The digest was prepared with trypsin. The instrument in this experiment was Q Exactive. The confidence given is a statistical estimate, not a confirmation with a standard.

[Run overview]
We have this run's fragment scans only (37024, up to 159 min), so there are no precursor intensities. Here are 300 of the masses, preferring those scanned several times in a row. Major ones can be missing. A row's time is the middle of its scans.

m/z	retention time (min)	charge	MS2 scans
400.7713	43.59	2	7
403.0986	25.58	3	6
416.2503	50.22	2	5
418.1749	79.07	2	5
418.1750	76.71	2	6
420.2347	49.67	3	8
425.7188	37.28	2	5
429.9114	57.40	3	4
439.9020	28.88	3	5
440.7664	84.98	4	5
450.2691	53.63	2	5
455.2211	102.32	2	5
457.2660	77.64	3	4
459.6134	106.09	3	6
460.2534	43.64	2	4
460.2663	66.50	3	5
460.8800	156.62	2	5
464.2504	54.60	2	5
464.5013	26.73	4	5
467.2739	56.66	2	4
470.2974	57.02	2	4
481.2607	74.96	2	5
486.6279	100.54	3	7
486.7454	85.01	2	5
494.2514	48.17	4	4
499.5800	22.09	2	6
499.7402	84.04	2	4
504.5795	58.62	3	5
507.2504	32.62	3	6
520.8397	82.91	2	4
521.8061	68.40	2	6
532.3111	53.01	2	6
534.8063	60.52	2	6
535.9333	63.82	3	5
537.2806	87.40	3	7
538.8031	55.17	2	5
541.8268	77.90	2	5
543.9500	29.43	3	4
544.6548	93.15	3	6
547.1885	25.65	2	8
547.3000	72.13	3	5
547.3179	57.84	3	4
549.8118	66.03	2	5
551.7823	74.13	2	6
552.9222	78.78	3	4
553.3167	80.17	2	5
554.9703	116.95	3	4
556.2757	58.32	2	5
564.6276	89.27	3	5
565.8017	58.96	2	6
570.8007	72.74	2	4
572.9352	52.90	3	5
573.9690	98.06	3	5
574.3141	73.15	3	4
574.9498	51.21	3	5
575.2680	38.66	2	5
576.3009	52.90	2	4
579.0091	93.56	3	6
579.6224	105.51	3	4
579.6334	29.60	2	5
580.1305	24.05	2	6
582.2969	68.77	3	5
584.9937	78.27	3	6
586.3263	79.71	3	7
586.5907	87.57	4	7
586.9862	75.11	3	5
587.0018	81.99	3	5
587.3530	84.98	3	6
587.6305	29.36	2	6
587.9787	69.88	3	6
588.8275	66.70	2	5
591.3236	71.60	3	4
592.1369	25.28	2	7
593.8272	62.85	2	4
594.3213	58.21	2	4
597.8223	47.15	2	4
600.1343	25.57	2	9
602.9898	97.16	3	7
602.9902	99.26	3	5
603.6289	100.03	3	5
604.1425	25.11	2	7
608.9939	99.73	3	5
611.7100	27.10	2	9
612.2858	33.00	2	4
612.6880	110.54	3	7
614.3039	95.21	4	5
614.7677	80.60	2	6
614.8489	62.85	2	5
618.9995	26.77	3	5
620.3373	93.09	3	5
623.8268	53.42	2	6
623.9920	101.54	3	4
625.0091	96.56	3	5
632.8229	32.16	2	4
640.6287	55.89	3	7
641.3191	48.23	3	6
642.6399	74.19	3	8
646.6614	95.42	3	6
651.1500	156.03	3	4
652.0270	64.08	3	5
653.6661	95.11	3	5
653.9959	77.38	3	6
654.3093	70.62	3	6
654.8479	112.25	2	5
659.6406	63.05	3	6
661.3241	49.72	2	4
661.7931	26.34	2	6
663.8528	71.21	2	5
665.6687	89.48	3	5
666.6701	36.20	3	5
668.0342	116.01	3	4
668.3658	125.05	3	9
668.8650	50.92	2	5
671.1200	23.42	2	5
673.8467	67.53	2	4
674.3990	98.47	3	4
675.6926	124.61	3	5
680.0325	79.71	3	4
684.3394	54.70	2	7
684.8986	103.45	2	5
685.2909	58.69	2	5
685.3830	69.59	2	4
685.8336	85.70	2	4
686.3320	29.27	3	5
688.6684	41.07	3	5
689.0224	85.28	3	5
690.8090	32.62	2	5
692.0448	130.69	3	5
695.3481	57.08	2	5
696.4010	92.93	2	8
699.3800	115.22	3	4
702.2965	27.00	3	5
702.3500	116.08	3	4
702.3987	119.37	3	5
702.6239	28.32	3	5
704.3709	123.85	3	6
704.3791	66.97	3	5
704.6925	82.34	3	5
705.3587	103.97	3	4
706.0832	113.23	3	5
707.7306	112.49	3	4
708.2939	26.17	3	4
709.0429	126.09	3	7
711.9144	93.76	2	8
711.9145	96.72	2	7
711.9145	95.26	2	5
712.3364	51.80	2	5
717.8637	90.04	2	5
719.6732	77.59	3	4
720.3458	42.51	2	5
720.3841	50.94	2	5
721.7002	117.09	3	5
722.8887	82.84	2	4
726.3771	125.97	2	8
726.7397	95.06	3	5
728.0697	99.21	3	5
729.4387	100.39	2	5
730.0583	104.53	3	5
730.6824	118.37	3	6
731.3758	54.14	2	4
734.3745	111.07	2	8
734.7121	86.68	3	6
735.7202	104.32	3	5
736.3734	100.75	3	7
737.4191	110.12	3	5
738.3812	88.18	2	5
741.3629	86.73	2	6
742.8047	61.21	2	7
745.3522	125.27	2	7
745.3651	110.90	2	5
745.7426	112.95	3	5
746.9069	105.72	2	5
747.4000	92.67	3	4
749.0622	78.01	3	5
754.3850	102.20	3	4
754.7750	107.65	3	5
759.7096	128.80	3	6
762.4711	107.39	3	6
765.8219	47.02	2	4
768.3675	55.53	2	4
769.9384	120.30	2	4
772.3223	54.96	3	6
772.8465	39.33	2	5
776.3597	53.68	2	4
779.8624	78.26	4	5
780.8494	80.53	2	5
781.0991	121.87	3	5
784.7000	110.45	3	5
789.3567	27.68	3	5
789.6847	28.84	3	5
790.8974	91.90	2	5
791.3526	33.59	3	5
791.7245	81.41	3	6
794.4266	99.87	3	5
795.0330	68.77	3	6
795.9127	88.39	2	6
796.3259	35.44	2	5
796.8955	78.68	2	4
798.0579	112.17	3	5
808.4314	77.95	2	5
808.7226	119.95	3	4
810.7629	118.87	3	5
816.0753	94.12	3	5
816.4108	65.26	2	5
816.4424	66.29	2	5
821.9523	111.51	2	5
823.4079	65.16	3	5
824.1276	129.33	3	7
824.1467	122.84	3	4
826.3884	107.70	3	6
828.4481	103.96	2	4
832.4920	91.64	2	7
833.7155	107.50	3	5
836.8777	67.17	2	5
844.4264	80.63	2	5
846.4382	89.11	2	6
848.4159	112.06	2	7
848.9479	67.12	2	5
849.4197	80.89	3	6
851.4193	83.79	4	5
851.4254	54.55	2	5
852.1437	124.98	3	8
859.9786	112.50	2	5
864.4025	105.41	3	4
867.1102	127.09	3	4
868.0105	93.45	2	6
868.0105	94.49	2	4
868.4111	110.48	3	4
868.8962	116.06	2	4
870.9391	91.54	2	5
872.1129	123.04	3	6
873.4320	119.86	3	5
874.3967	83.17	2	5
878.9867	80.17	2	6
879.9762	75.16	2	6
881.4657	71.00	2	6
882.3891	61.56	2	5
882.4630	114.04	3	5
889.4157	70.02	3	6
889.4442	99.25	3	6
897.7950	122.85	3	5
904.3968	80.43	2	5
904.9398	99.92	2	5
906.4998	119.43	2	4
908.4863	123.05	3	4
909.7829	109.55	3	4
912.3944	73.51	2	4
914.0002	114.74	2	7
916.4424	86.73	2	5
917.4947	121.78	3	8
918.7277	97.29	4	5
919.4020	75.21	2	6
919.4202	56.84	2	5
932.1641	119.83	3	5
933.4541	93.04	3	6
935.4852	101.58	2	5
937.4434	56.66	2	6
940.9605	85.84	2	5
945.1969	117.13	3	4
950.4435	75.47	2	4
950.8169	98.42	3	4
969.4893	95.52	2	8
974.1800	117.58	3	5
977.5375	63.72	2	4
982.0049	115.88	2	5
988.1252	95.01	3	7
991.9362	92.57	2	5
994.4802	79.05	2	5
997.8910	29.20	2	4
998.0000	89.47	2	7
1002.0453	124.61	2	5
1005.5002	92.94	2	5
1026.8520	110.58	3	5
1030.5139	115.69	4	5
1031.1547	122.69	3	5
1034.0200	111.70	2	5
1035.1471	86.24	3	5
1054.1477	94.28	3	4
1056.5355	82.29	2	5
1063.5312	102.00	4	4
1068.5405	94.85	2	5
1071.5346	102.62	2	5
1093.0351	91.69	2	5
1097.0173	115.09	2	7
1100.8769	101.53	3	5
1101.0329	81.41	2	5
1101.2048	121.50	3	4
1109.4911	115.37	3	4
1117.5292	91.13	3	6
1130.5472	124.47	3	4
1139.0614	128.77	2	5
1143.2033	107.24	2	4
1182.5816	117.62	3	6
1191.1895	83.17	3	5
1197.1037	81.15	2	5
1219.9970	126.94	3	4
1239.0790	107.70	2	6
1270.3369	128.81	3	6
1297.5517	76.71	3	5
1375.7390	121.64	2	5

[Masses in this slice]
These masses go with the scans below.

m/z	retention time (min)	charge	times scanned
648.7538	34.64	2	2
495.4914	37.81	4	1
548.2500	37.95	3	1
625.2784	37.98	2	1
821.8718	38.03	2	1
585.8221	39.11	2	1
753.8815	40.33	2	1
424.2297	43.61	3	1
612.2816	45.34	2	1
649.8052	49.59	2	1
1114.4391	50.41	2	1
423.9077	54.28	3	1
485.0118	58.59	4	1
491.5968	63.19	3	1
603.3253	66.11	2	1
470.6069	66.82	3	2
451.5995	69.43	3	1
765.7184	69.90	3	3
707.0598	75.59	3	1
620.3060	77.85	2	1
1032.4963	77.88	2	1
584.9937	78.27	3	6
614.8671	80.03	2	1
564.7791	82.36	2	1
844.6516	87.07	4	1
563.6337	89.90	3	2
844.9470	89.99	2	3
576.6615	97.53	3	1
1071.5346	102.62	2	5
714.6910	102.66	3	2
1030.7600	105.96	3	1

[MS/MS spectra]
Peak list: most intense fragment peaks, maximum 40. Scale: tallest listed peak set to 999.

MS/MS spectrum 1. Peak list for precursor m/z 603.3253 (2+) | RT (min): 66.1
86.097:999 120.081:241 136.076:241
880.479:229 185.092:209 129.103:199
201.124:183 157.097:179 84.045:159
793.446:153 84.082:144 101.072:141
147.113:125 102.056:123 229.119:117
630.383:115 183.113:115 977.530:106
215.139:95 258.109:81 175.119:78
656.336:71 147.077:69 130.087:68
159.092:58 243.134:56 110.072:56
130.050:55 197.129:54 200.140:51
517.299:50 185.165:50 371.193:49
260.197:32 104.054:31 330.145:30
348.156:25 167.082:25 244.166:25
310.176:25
Assignment: LDPSYIEQLK (99%)
Assignments:
84.045,imm. E-H2O
84.082,imm. K-NH3
86.097,imm. L/I
101.072,imm. Q
102.056,imm. E
129.103,y1-H2O
130.087,y1-NH3
136.076,imm. Y
147.113,y1
157.097,PS-CO internal
167.082,PS-H2O internal
185.092,PS internal
201.124,a2
215.139,IE-CO internal
229.119,b2
243.134,IE internal
258.109,EQ internal
260.197,y2
330.145,PSY-H2O internal
348.156,PSY internal
371.193,IEQ internal
517.299,y4
630.383,y5
793.446,y6
880.479,y7
977.530,y8

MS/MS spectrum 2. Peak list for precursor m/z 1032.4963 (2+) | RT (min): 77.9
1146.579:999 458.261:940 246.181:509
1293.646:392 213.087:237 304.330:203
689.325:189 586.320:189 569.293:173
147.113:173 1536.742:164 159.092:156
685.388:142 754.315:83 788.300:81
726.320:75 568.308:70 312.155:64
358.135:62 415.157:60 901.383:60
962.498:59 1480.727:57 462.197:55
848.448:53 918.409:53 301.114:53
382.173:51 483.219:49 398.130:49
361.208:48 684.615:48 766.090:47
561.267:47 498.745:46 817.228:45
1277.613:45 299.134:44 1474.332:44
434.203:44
Assignment: IGNNEGWFPSNYVQPDVK (99%)
Assignments:
147.113,y1
159.092,imm. W
213.087,PD internal
246.181,y2
299.134,PSN internal
301.114,NEG internal
312.155,PDV internal
358.135,NNE internal
361.208,y3
382.173,b4-NH3
415.157,GNNE internal
458.261,y4
462.197,PSNY internal
561.267,PSNYV internal
568.308,y5-H2O
569.293,y5-NH3
586.320,y5
685.388,y6
689.325,PSNYVQ internal
754.315,b7-NH3
848.448,y7
901.383,b8-NH3
918.409,b8
962.498,y8
1146.579,y10
1293.646,y11
1536.742,y13

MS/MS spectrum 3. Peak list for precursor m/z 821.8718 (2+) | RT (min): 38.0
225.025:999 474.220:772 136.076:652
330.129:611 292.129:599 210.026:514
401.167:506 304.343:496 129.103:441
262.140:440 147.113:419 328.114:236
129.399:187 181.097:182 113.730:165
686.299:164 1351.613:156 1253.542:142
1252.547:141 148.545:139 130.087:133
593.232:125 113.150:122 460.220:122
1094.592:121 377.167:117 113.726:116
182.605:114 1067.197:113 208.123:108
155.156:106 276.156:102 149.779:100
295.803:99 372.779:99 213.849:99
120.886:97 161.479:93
Assignment: YQVSVHENPDPDDK (99%)
Assignments:
129.103,y1-H2O
130.087,y1-NH3
136.076,imm. Y
147.113,y1
262.140,y2
292.129,b2
328.114,DPD internal
377.167,y3
460.220,b4-H2O
474.220,y4
686.299,y6
1252.547,y11
1253.542,y11 13C
1351.613,y12

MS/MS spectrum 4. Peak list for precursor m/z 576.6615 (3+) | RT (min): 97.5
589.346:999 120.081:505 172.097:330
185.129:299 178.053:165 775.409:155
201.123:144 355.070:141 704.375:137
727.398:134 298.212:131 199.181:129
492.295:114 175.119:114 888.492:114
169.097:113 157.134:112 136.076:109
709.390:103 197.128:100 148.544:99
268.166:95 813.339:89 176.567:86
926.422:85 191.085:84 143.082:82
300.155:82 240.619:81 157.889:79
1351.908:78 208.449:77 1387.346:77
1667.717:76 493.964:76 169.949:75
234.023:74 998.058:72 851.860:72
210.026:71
Assignment: TGTLSPVALLADPAFVR (90%)
Assignments:
120.081,imm. F
157.134,AL-CO internal
169.097,PA internal
175.119,y1
185.129,AL internal
197.128,PV internal
201.123,LS internal
268.166,PVA internal
298.212,ALL internal
300.155,LAD internal
492.295,y4
589.346,y5
704.375,y6
709.390,b8-H2O
727.398,b8
775.409,y7
888.492,y8

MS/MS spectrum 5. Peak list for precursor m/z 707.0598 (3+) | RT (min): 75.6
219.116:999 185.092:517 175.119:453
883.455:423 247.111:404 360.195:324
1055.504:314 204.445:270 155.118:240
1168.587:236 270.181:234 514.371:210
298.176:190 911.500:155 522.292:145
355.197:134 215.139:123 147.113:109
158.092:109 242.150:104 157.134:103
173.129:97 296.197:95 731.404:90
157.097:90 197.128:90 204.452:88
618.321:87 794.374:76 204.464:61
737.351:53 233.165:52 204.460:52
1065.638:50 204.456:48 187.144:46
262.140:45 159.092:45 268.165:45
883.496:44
Assignment: [Acetyl]-AALGSHQSALLENRDILLR (90%)
Assignments:
157.097,a2
158.092,y1-NH3
175.119,y1
185.092,b2
242.150,ALG internal
270.181,a3
298.176,b3
355.197,b4
514.371,y4
794.374,b8
911.500,y16^2+

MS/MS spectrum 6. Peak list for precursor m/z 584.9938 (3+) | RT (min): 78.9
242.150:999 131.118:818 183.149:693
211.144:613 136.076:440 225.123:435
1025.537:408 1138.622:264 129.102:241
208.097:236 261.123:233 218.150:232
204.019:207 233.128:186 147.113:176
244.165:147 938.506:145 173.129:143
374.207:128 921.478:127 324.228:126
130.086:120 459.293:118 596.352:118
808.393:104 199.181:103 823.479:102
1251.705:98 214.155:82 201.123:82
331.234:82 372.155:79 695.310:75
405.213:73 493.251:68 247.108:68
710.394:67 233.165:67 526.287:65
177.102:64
Assignment: LQYPLLSDLNHQIAK (99%)
Assignments:
129.102,y1-H2O
130.086,y1-NH3
136.076,imm. Y
147.113,y1
183.149,PL-CO internal
201.123,y2-NH3
211.144,PL internal
214.155,a2
218.150,y2
225.123,b2-NH3
233.128,YP-CO internal
242.150,b2
261.123,YP internal
324.228,PLL internal
331.234,y3
374.207,YPL internal
405.213,b3
459.293,y4
493.251,LNHQ internal
526.287,PLLSD internal
596.352,y5
710.394,y6
823.479,y7
921.478,y8-NH3
938.506,y8
1025.537,y9
1138.622,y10
1251.705,y11

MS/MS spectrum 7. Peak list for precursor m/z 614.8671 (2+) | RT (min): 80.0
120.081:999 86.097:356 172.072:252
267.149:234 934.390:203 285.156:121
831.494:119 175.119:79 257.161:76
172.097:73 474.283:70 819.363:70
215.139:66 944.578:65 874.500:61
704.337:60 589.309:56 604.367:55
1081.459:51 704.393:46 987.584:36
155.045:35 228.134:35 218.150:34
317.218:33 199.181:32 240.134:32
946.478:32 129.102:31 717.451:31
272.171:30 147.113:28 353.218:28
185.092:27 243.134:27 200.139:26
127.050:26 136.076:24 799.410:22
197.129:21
Assignment: GNIINLSSLVAK (99%)
Assignments:
86.097,imm. L/I
129.102,y1-H2O
147.113,y1
155.045,b2-NH3
172.072,b2
200.139,y2-H2O
218.150,y2
257.161,a3
285.156,b3
317.218,y3
604.367,y6
717.451,y7
831.494,y8
944.578,y9

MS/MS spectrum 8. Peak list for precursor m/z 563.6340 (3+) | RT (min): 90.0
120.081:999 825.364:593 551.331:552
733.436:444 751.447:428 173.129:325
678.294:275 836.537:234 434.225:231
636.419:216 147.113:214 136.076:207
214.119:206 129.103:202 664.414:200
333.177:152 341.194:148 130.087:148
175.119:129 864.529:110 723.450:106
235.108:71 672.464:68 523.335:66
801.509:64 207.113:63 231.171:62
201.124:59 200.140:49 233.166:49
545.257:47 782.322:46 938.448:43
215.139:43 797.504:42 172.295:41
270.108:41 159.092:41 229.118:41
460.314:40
Assignment: [Acetyl]-AARPLISIFDETGEK (99%)
Assignments:
120.081,imm. F
129.103,y1-H2O
130.087,y1-NH3
147.113,y1
173.129,IS-CO internal
201.124,IS internal
333.177,y3
341.194,b3
434.225,y4
523.335,a5
545.257,y5-H2O
551.331,b5
636.419,a6
664.414,b6
678.294,y6
723.450,a7
733.436,b7-H2O
751.447,b7
825.364,y7
836.537,a8
864.529,b8
938.448,y8

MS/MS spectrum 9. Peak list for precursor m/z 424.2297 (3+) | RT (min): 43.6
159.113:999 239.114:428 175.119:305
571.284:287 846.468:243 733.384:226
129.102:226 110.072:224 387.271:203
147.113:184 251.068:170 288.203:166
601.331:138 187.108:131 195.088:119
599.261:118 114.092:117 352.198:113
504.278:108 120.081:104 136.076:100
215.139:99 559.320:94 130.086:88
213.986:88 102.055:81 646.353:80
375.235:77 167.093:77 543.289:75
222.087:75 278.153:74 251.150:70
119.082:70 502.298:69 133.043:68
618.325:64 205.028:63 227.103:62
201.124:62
Assignment: RDLGEVPEVTR (90%)
Assignments:
102.055,imm. E
175.119,y1
375.235,y3
504.278,y4
543.289,a5
571.284,b5
601.331,y5

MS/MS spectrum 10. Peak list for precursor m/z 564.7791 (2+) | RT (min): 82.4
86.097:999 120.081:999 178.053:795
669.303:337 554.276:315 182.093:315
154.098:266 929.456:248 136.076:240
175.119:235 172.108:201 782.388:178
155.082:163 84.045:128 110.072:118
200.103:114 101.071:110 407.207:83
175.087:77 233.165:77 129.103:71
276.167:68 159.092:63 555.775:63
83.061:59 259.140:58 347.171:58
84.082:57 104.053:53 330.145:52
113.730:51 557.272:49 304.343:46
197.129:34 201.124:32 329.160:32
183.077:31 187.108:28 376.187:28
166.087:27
Assignment: QAFLDFMTR (99%)
Assignments:
84.045,imm. Q-NH3
86.097,imm. L/I
101.071,a1
104.053,imm. M
120.081,imm. F
172.108,a2
175.119,y1
182.093,b2-H2O
183.077,b2-NH3
200.103,b2
259.140,y2-NH3
276.167,y2
329.160,b3-H2O
330.145,b3-NH3
347.171,b3
376.187,FLD internal
407.207,y3
554.276,y4
555.775,parent-H2O^2+
557.272,b5-H2O
669.303,y5
782.388,y6
929.456,y7

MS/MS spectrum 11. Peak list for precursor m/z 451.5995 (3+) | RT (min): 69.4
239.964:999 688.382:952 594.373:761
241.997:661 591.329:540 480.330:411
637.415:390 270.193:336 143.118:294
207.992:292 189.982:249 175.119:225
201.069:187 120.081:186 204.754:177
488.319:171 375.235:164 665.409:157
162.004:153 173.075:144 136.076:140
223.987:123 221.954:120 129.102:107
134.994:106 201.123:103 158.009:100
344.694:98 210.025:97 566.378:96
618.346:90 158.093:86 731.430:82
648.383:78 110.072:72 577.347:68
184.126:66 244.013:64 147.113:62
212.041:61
Assignment: RLPLNAPCLSLR (99%)
Assignments:
158.093,y1-NH3
173.075,PC-CO internal
175.119,y1
184.126,b3^2+
201.069,PC internal
201.123,LS internal
270.193,b2
344.694,y6^2+
375.235,y3
480.330,b4
488.319,y4
566.378,a5
577.347,b5-NH3
591.329,y5
594.373,b5
637.415,a6
648.383,b6-NH3
665.409,b6
688.382,y6

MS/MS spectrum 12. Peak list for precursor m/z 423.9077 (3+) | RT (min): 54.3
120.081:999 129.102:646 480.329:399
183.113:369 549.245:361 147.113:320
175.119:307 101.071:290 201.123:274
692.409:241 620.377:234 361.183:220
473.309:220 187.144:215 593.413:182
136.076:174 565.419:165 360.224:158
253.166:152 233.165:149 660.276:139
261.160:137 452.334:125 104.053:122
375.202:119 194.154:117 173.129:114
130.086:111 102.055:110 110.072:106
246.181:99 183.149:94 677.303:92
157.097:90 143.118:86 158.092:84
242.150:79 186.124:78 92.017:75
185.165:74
Assignment: LRPLLQGMGER (95%)
Assignments:
101.071,imm. Q
102.055,imm. E
104.053,imm. M
158.092,y1-NH3
175.119,y1
253.166,b2-NH3
361.183,y3
452.334,a4
480.329,b4
549.245,y5
565.419,a5
593.413,b5
660.276,y6-NH3
677.303,y6

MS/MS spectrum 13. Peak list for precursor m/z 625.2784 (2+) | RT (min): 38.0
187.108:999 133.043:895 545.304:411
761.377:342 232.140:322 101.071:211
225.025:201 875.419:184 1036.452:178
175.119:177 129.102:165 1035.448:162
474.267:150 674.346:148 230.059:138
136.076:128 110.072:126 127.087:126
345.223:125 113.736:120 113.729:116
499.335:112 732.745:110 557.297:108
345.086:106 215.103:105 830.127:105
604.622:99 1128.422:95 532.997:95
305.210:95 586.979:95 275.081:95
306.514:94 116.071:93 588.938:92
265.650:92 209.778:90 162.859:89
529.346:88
Assignment: DVC[Carbamidomethyl]NSEAELGR (99%)
Assignments:
133.043,imm. C(cam)
175.119,y1
187.108,a2
215.103,b2
232.140,y2
275.081,C[Carbamidomethyl]N internal
345.223,y3
474.267,y4
545.304,y5
674.346,y6
761.377,y7
875.419,y8
1035.448,y9
1036.452,y9 13C

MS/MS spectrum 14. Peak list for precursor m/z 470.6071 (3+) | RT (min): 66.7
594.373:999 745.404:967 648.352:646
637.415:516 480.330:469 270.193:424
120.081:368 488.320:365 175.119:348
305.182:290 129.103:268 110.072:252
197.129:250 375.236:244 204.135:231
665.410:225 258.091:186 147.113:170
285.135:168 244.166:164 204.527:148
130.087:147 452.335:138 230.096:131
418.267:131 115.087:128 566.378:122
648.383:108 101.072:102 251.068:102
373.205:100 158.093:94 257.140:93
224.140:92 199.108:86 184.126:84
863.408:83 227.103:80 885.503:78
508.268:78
Compared with scan 11, the neutral mass is about 57.02 Da heavier. The peaks in common include that scan's b2, b3^2+, b4, b5, b6, y1, y3 and y4. Moved by the same mass, divided by the ion's charge: scan 11's y5 to 648.352, y6 to 745.404, y6^2+ to 373.205.
Assignment: RLPLNAPC[Carbamidomethyl]LSLR (99%)
Assignments:
158.093,y1-NH3
175.119,y1
184.126,b3^2+
230.096,PC[Carbamidomethyl]-CO internal
258.091,PC[Carbamidomethyl] internal
270.193,b2
373.205,y6^2+
375.236,y3
452.335,a4
480.330,b4
488.320,y4
566.378,a5
594.373,b5
637.415,a6
648.352,y5
648.383,b6-NH3
665.410,b6
745.404,y6

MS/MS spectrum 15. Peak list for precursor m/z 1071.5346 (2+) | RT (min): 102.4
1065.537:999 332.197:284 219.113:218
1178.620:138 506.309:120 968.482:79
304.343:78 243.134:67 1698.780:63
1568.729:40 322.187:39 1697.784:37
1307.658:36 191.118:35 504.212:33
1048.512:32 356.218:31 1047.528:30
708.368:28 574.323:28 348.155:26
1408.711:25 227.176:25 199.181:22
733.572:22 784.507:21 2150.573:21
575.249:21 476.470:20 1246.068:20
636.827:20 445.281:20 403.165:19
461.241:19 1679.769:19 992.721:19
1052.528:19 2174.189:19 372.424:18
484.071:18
Assignment: AFLLEC[Carbamidomethyl]TELPPYSDAIRF (99%)
Assignments:
191.118,a2
199.181,LL-CO internal
219.113,b2
227.176,LL internal
243.134,LE internal
322.187,y2
332.197,b3
348.155,PYS internal
356.218,LLE internal
403.165,LEC[Carbamidomethyl] internal
445.281,b4
504.212,LEC[Carbamidomethyl]T internal
506.309,y4
574.323,b5
708.368,y6
968.482,y8
1047.528,y9-H2O
1048.512,y9-NH3
1065.537,y9
1178.620,y10
1307.658,y11
1408.711,y12
1568.729,y13
1679.769,y14-H2O
1697.784,y14
1698.780,y14 13C

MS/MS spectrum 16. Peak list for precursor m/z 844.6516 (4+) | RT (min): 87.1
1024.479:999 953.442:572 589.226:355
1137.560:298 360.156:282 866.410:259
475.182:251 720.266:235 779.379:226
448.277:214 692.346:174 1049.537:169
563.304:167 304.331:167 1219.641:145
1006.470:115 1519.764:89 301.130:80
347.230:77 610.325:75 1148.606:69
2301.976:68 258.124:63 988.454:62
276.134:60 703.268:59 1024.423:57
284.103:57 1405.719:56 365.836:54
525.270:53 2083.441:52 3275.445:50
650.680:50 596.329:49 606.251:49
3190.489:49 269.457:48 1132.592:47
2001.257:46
Assignment: VGGHKQDVLDVAWNPFDDNMIASSSEDTTVK (90%)
Assignments:
258.124,AW internal
301.130,WN internal
347.230,y3
360.156,PFD internal
448.277,y4
475.182,PFDD internal
525.270,b10^2+
563.304,y5
589.226,PFDDN internal
610.325,b12^2+
692.346,y6
720.266,PFDDNM internal
779.379,y7
866.410,y8
953.442,y9
1006.470,y10-H2O
1024.479,y10
1049.537,b10
1137.560,y11
1148.606,b11
1219.641,b12
1405.719,b13
1519.764,b14

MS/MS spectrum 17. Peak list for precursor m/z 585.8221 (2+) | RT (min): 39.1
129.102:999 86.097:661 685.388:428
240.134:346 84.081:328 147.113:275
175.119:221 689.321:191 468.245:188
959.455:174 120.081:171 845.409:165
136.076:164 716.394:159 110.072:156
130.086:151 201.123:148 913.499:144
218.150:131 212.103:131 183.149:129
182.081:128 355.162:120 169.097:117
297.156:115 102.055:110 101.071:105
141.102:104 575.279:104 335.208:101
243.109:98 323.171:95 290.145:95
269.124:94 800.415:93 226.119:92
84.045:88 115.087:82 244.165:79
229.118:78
Assignment: EKLDPQEIAK (99%)
Assignments:
84.045,imm. E-H2O
84.081,imm. K-NH3
86.097,imm. L/I
101.071,imm. Q
102.055,a1
129.102,y1-H2O
130.086,y1-NH3
147.113,y1
201.123,y2-NH3
218.150,y2
240.134,b2-H2O
355.162,PQE internal
468.245,b4-H2O
685.388,y6
800.415,y7
913.499,y8

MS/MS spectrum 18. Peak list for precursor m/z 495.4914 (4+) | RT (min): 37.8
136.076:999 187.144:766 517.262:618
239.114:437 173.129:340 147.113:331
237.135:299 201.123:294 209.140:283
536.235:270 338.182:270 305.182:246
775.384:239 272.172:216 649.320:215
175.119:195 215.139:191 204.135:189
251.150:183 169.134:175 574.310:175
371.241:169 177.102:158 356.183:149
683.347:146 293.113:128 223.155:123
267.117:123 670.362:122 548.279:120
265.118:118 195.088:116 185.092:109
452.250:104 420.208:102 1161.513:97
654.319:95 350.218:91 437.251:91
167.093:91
Assignment: VTHVHLMYENTHPDGTK (99%)
Assignments:
136.076,imm. Y
147.113,y1
173.129,a2
201.123,b2
305.182,y3
338.182,b3
350.218,VHL internal
420.208,y4
437.251,b4
517.262,y5
574.310,b5
654.319,y6
1161.513,y10

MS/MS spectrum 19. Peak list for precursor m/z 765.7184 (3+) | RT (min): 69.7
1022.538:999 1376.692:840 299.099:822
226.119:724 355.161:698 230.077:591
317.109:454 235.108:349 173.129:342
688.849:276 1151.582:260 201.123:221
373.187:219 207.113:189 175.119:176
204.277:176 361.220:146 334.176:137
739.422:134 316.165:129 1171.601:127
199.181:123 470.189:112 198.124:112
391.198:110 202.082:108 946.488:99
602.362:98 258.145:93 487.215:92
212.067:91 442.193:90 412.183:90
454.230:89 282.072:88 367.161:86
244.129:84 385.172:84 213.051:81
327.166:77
Assignment: DNSLGVSFVPQEPGEHQISVR (99%)
Assignments:
173.129,SL-CO internal
175.119,y1
198.124,PQ-CO internal
201.123,SL internal
202.082,a2
207.113,SF-CO internal
212.067,b2-H2O
213.051,b2-NH3
226.119,PQ internal
230.077,b2
235.108,SF internal
244.129,GVS internal
258.145,SLG internal
299.099,b3-H2O
316.165,VSF-H2O internal
317.109,b3
334.176,VSF internal
355.161,PQE internal
361.220,y3
391.198,GVSF internal
412.183,b4-H2O
454.230,VPQE internal
470.189,b5-NH3
487.215,b5
602.362,y5
688.849,y12^2+
739.422,y6
1022.538,y9
1151.582,y10
1376.692,y12

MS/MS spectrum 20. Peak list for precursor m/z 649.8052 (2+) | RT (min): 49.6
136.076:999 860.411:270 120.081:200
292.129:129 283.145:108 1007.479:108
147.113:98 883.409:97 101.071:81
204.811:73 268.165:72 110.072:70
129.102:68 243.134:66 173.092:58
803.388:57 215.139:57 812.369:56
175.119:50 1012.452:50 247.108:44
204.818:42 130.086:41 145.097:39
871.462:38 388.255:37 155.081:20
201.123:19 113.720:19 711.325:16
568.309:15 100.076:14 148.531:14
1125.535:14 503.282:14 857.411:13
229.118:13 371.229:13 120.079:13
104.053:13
Assignment: GAYFGGENDQLK (99%)
Assignments:
101.071,a2
120.081,imm. F
129.102,y1-H2O
130.086,y1-NH3
136.076,imm. Y
147.113,y1
292.129,b3
371.229,y3-NH3
388.255,y3
503.282,y4
803.388,y7
860.411,y8
1007.479,y9

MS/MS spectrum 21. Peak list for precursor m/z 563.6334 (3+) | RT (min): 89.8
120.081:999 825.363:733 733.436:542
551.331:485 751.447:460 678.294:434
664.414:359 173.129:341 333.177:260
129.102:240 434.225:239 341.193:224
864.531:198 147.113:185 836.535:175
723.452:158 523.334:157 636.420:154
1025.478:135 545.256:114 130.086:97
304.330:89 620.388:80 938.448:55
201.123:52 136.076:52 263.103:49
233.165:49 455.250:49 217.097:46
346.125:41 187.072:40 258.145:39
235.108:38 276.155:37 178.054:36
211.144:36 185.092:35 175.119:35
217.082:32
The same precursor as scan 8 and at about the same time. The peaks in common include that scan's b7, b8, y1, y3, y4, y6, y7 and y8.
Assignment: [Acetyl]-AARPLISIFDETGEK (99%)
Assignments:
120.081,imm. F
129.102,y1-H2O
130.086,y1-NH3
147.113,y1
173.129,IS-CO internal
185.092,b2
187.072,GE internal
201.123,IS internal
211.144,PL internal
235.108,FD-CO internal
258.145,y2-H2O
263.103,FD internal
276.155,y2
333.177,y3
341.193,b3
346.125,DET internal
434.225,y4
523.334,a5
545.256,y5-H2O
551.331,b5
636.420,a6
664.414,b6
678.294,y6
723.452,a7
733.436,b7-H2O
751.447,b7
825.363,y7
836.535,a8
864.531,b8
938.448,y8
1025.478,y9

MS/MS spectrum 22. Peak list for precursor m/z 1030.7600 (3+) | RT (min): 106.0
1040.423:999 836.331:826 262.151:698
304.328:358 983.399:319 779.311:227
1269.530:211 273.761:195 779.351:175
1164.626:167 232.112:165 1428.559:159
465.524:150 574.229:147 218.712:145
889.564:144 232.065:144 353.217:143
Assignment: GYC[Carbamidomethyl]EPFWNYAIC[Carbamidomethyl]VC[Carbamidomethyl]DLGFGGANC[Carbamidomethyl]DSR selected as M+2 (60%)
Assignments:
262.151,y2
779.311,y7
779.351,PFWNYA internal
836.331,y8
983.399,y9
1040.423,y10
1428.559,y13

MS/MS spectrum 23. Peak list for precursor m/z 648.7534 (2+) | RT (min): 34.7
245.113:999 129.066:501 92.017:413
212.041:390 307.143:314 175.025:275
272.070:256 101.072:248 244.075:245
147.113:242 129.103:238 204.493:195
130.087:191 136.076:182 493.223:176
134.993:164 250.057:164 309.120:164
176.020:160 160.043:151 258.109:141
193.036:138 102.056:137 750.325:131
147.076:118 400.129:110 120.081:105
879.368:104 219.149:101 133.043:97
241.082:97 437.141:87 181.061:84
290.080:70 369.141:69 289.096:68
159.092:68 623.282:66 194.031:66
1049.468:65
Assignment: EC[Carbamidomethyl]QEEQWC[Carbamidomethyl]K (99%)
Assignments:
101.072,imm. Q
102.056,a1
129.103,y1-H2O
130.087,y1-NH3
133.043,imm. C(cam)
147.113,y1
159.092,imm. W
272.070,b2-H2O
290.080,b2
307.143,y2
400.129,b3-H2O
493.223,y3
750.325,y5
879.368,y6

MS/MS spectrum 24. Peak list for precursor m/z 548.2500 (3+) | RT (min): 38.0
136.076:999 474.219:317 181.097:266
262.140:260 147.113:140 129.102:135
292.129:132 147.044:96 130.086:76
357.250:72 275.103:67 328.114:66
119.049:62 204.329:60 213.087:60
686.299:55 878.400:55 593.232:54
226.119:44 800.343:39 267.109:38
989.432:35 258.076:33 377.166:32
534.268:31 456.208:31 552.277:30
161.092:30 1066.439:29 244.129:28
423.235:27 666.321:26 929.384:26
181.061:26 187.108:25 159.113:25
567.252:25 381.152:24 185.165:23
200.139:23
The same neutral mass as scan 3, at another charge and at about the same time. The peaks in common include scan 3's b2, y1, y2, y3, y4 and y6.
Assignment: YQVSVHENPDPDDK (99%)
Assignments:
129.102,y1-H2O
130.086,y1-NH3
136.076,imm. Y
147.113,y1
159.113,VS-CO internal
187.108,VS internal
213.087,PD internal
244.129,y2-H2O
262.140,y2
267.109,HE internal
275.103,b2-NH3
292.129,b2
328.114,DPD internal
377.166,y3
381.152,HEN internal
423.235,VSVH internal
456.208,y4-H2O
474.219,y4
686.299,y6
800.343,y7
929.384,y8
1066.439,y9

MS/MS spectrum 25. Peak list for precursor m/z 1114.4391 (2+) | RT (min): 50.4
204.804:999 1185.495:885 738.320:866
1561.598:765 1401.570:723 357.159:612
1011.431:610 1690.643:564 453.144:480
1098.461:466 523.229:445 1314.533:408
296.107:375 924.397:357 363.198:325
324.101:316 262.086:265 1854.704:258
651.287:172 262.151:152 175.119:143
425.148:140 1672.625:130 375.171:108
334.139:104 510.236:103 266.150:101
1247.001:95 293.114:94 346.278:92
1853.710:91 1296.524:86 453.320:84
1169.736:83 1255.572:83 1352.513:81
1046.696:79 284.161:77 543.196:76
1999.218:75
Assignment: LTC[Carbamidomethyl]YEC[Carbamidomethyl]SESSSWSQC[Carbamidomethyl]TSR (99%)
Assignments:
175.119,y1
262.086,TC[Carbamidomethyl] internal
262.151,y2
293.114,YE internal
296.107,C[Carbamidomethyl]Y-CO internal
324.101,C[Carbamidomethyl]Y internal
357.159,b3-H2O
363.198,y3
375.171,b3
425.148,TC[Carbamidomethyl]Y internal
453.144,C[Carbamidomethyl]YE internal
523.229,y4
651.287,y5
738.320,y6
924.397,y7
1011.431,y8
1098.461,y9
1185.495,y10
1296.524,y11-H2O
1314.533,y11
1401.570,y12
1561.598,y13
1672.625,y14-H2O
1690.643,y14
1853.710,y15

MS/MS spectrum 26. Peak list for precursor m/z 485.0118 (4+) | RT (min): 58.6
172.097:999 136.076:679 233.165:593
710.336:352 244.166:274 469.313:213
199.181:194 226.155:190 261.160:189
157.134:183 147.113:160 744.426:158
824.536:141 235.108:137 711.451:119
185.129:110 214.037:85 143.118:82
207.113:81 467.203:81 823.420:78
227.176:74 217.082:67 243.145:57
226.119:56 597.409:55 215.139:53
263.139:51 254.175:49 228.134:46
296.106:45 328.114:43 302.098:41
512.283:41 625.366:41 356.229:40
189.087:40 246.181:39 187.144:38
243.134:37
Assignment: FLEDTC[Carbamidomethyl]YAILNKPKPK (90%)
Assignments:
136.076,imm. Y
147.113,y1
157.134,AI-CO internal
185.129,AI internal
189.087,DT-CO internal
199.181,IL-CO internal
207.113,YA-CO internal
215.139,LE-CO internal
217.082,DT internal
226.155,y2-H2O
227.176,IL internal
228.134,LN internal
233.165,a2
235.108,YA internal
243.134,LE internal
243.145,NK internal
244.166,y2
261.160,b2
356.229,y6^2+
469.313,y4
597.409,y5
711.451,y6
824.536,y7

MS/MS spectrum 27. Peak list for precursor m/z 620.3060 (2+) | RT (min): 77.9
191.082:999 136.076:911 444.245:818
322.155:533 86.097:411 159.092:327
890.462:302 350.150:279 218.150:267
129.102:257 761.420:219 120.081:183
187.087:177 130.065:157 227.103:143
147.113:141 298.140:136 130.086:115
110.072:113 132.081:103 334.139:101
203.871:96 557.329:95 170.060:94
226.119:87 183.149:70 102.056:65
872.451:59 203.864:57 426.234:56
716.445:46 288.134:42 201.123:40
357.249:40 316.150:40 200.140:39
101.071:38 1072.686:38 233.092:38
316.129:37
Assignment: YWEGFLPEAK (99%)
Assignments:
86.097,imm. L/I
102.056,imm. E
120.081,imm. F
129.102,y1-H2O
130.086,y1-NH3
136.076,imm. Y
147.113,y1
159.092,imm. W
200.140,y2-H2O
201.123,y2-NH3
218.150,y2
227.103,PE internal
288.134,WE-CO internal
298.140,PEA internal
316.129,WE internal
322.155,a2
334.139,EGF internal
350.150,b2
426.234,y4-H2O
444.245,y4
557.329,y5
761.420,y7
872.451,y8-H2O
890.462,y8

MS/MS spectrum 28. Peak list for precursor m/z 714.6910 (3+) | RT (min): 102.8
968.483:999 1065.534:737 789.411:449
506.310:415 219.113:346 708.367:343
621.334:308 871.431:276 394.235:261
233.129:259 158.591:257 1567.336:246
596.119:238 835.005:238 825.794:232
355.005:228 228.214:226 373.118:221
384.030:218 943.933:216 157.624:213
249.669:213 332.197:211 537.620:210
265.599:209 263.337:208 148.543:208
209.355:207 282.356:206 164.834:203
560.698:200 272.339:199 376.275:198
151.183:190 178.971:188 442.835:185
Same neutral mass as scan 15, in a different charge state and at about the same time. Shared peaks include scan 15's b2, b3, y4, y6, y8 and y9.
Assignment: AFLLEC[Carbamidomethyl]TELPPYSDAIRF (90%)
Assignments:
219.113,b2
332.197,b3
506.310,y4
621.334,y5
708.367,y6
871.431,y7
968.483,y8
1065.534,y9

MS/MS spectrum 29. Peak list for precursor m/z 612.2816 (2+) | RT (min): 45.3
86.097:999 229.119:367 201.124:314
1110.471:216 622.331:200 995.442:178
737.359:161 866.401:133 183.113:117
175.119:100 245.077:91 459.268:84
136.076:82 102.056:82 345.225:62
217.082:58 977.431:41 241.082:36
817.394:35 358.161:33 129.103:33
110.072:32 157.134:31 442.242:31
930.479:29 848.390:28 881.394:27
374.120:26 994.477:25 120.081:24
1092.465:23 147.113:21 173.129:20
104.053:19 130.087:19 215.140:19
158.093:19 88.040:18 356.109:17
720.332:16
Assignment: IDEEDYNGLR (99%)
Assignments:
86.097,imm. L/I
88.040,imm. D
102.056,imm. E
136.076,imm. Y
158.093,y1-NH3
175.119,y1
201.124,a2
217.082,DE-CO internal
229.119,b2
245.077,DE internal
345.225,y3
356.109,DEE-H2O internal
358.161,b3
374.120,DEE internal
442.242,y4-NH3
459.268,y4
622.331,y5
720.332,y6-NH3
737.359,y6
848.390,y7-H2O
866.401,y7
977.431,y8-H2O
995.442,y8
1092.465,y9-H2O
1110.471,y9

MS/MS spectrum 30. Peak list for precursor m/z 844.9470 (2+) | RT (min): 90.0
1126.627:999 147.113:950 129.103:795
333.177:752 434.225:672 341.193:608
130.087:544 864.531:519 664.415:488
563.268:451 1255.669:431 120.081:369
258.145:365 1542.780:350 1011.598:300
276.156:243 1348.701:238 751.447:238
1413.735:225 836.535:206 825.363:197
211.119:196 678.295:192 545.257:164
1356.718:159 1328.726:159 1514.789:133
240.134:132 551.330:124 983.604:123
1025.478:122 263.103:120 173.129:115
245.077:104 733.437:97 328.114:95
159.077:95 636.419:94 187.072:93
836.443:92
Same neutral mass as scan 8, at another charge and at about the same time. Recurring here: scan 8's b6, b7, b8, y1, y3, y4, y6 and y7.
Assignment: [Acetyl]-AARPLISIFDETGEK (99%)
Assignments:
120.081,imm. F
129.103,y1-H2O
130.087,y1-NH3
147.113,y1
159.077,TG internal
187.072,GE internal
245.077,DE internal
258.145,y2-H2O
263.103,FD internal
276.156,y2
333.177,y3
341.193,b3
434.225,y4
545.257,y5-H2O
551.330,b5
563.268,y5
636.419,a6
664.415,b6
678.295,y6
733.437,b7-H2O
751.447,b7
825.363,y7
836.535,a8
864.531,b8
983.604,a9
1011.598,b9
1025.478,y9
1126.627,b10
1255.669,b11
1328.726,a12
1348.701,y12
1356.718,b12
1413.735,b13
1514.789,a14
1542.780,b14

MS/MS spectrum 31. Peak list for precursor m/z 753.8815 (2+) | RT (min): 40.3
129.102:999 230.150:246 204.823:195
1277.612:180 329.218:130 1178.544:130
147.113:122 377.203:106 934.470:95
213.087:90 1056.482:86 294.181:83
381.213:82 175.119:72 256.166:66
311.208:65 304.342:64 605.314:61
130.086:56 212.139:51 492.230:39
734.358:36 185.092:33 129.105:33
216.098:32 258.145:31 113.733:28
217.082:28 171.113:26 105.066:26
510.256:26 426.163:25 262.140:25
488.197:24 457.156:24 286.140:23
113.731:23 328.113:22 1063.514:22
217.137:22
Assignment: TKVDETVEIDTEK (99%)
Assignments:
129.102,y1-H2O
130.086,y1-NH3
147.113,y1
212.139,b2-H2O
230.150,b2
258.145,y2-H2O
311.208,b3-H2O
329.218,b3
377.203,y3
492.230,y4
605.314,y5
734.358,y6
934.470,y8
1063.514,y9
1178.544,y10
1277.612,y11

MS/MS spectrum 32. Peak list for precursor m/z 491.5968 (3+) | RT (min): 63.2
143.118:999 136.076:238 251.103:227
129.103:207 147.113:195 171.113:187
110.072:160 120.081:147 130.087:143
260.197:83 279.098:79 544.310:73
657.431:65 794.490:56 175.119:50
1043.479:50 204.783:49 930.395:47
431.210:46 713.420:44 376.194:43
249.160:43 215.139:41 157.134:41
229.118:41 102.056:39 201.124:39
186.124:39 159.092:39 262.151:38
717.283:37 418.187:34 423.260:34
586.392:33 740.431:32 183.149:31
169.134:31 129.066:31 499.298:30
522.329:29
Assignment: GIDYETHAVNLLK (99%)
Assignments:
102.056,imm. E
110.072,imm. H
129.103,y1-H2O
130.087,y1-NH3
136.076,imm. Y
143.118,a2
147.113,y1
171.113,b2
201.124,ID-CO internal
229.118,ID internal
251.103,DY-CO internal
260.197,y2
279.098,DY internal
586.392,y5
657.431,y6
794.490,y7

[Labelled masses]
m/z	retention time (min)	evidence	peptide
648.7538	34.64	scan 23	EC[Carbamidomethyl]QEEQWC[Carbamidomethyl]K
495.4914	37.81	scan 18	VTHVHLMYENTHPDGTK
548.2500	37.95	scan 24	YQVSVHENPDPDDK
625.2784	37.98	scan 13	DVC[Carbamidomethyl]NSEAELGR
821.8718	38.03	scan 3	YQVSVHENPDPDDK
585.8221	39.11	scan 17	EKLDPQEIAK
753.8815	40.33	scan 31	TKVDETVEIDTEK
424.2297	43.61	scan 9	RDLGEVPEVTR
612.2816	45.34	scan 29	IDEEDYNGLR
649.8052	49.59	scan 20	GAYFGGENDQLK
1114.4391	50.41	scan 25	LTC[Carbamidomethyl]YEC[Carbamidomethyl]SESSSWSQC[Carbamidomethyl]TSR
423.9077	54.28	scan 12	LRPLLQGMGER
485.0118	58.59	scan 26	FLEDTC[Carbamidomethyl]YAILNKPKPK
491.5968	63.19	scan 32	GIDYETHAVNLLK
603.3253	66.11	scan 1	LDPSYIEQLK
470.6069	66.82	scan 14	RLPLNAPC[Carbamidomethyl]LSLR
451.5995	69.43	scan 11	RLPLNAPCLSLR
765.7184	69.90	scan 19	DNSLGVSFVPQEPGEHQISVR
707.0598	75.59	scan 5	[Acetyl]-AALGSHQSALLENRDILLR
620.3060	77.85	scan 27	YWEGFLPEAK
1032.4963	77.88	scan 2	IGNNEGWFPSNYVQPDVK
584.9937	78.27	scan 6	LQYPLLSDLNHQIAK
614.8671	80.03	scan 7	GNIINLSSLVAK
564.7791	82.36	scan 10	QAFLDFMTR
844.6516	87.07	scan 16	VGGHKQDVLDVAWNPFDDNMIASSSEDTTVK
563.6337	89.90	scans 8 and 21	[Acetyl]-AARPLISIFDETGEK
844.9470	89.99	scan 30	[Acetyl]-AARPLISIFDETGEK
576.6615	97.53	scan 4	TGTLSPVALLADPAFVR
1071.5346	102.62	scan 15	AFLLEC[Carbamidomethyl]TELPPYSDAIRF
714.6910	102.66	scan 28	AFLLEC[Carbamidomethyl]TELPPYSDAIRF
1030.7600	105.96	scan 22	GYC[Carbamidomethyl]EPFWNYAIC[Carbamidomethyl]VC[Carbamidomethyl]DLGFGGANC[Carbamidomethyl]DSR selected as M+2 (uncertain)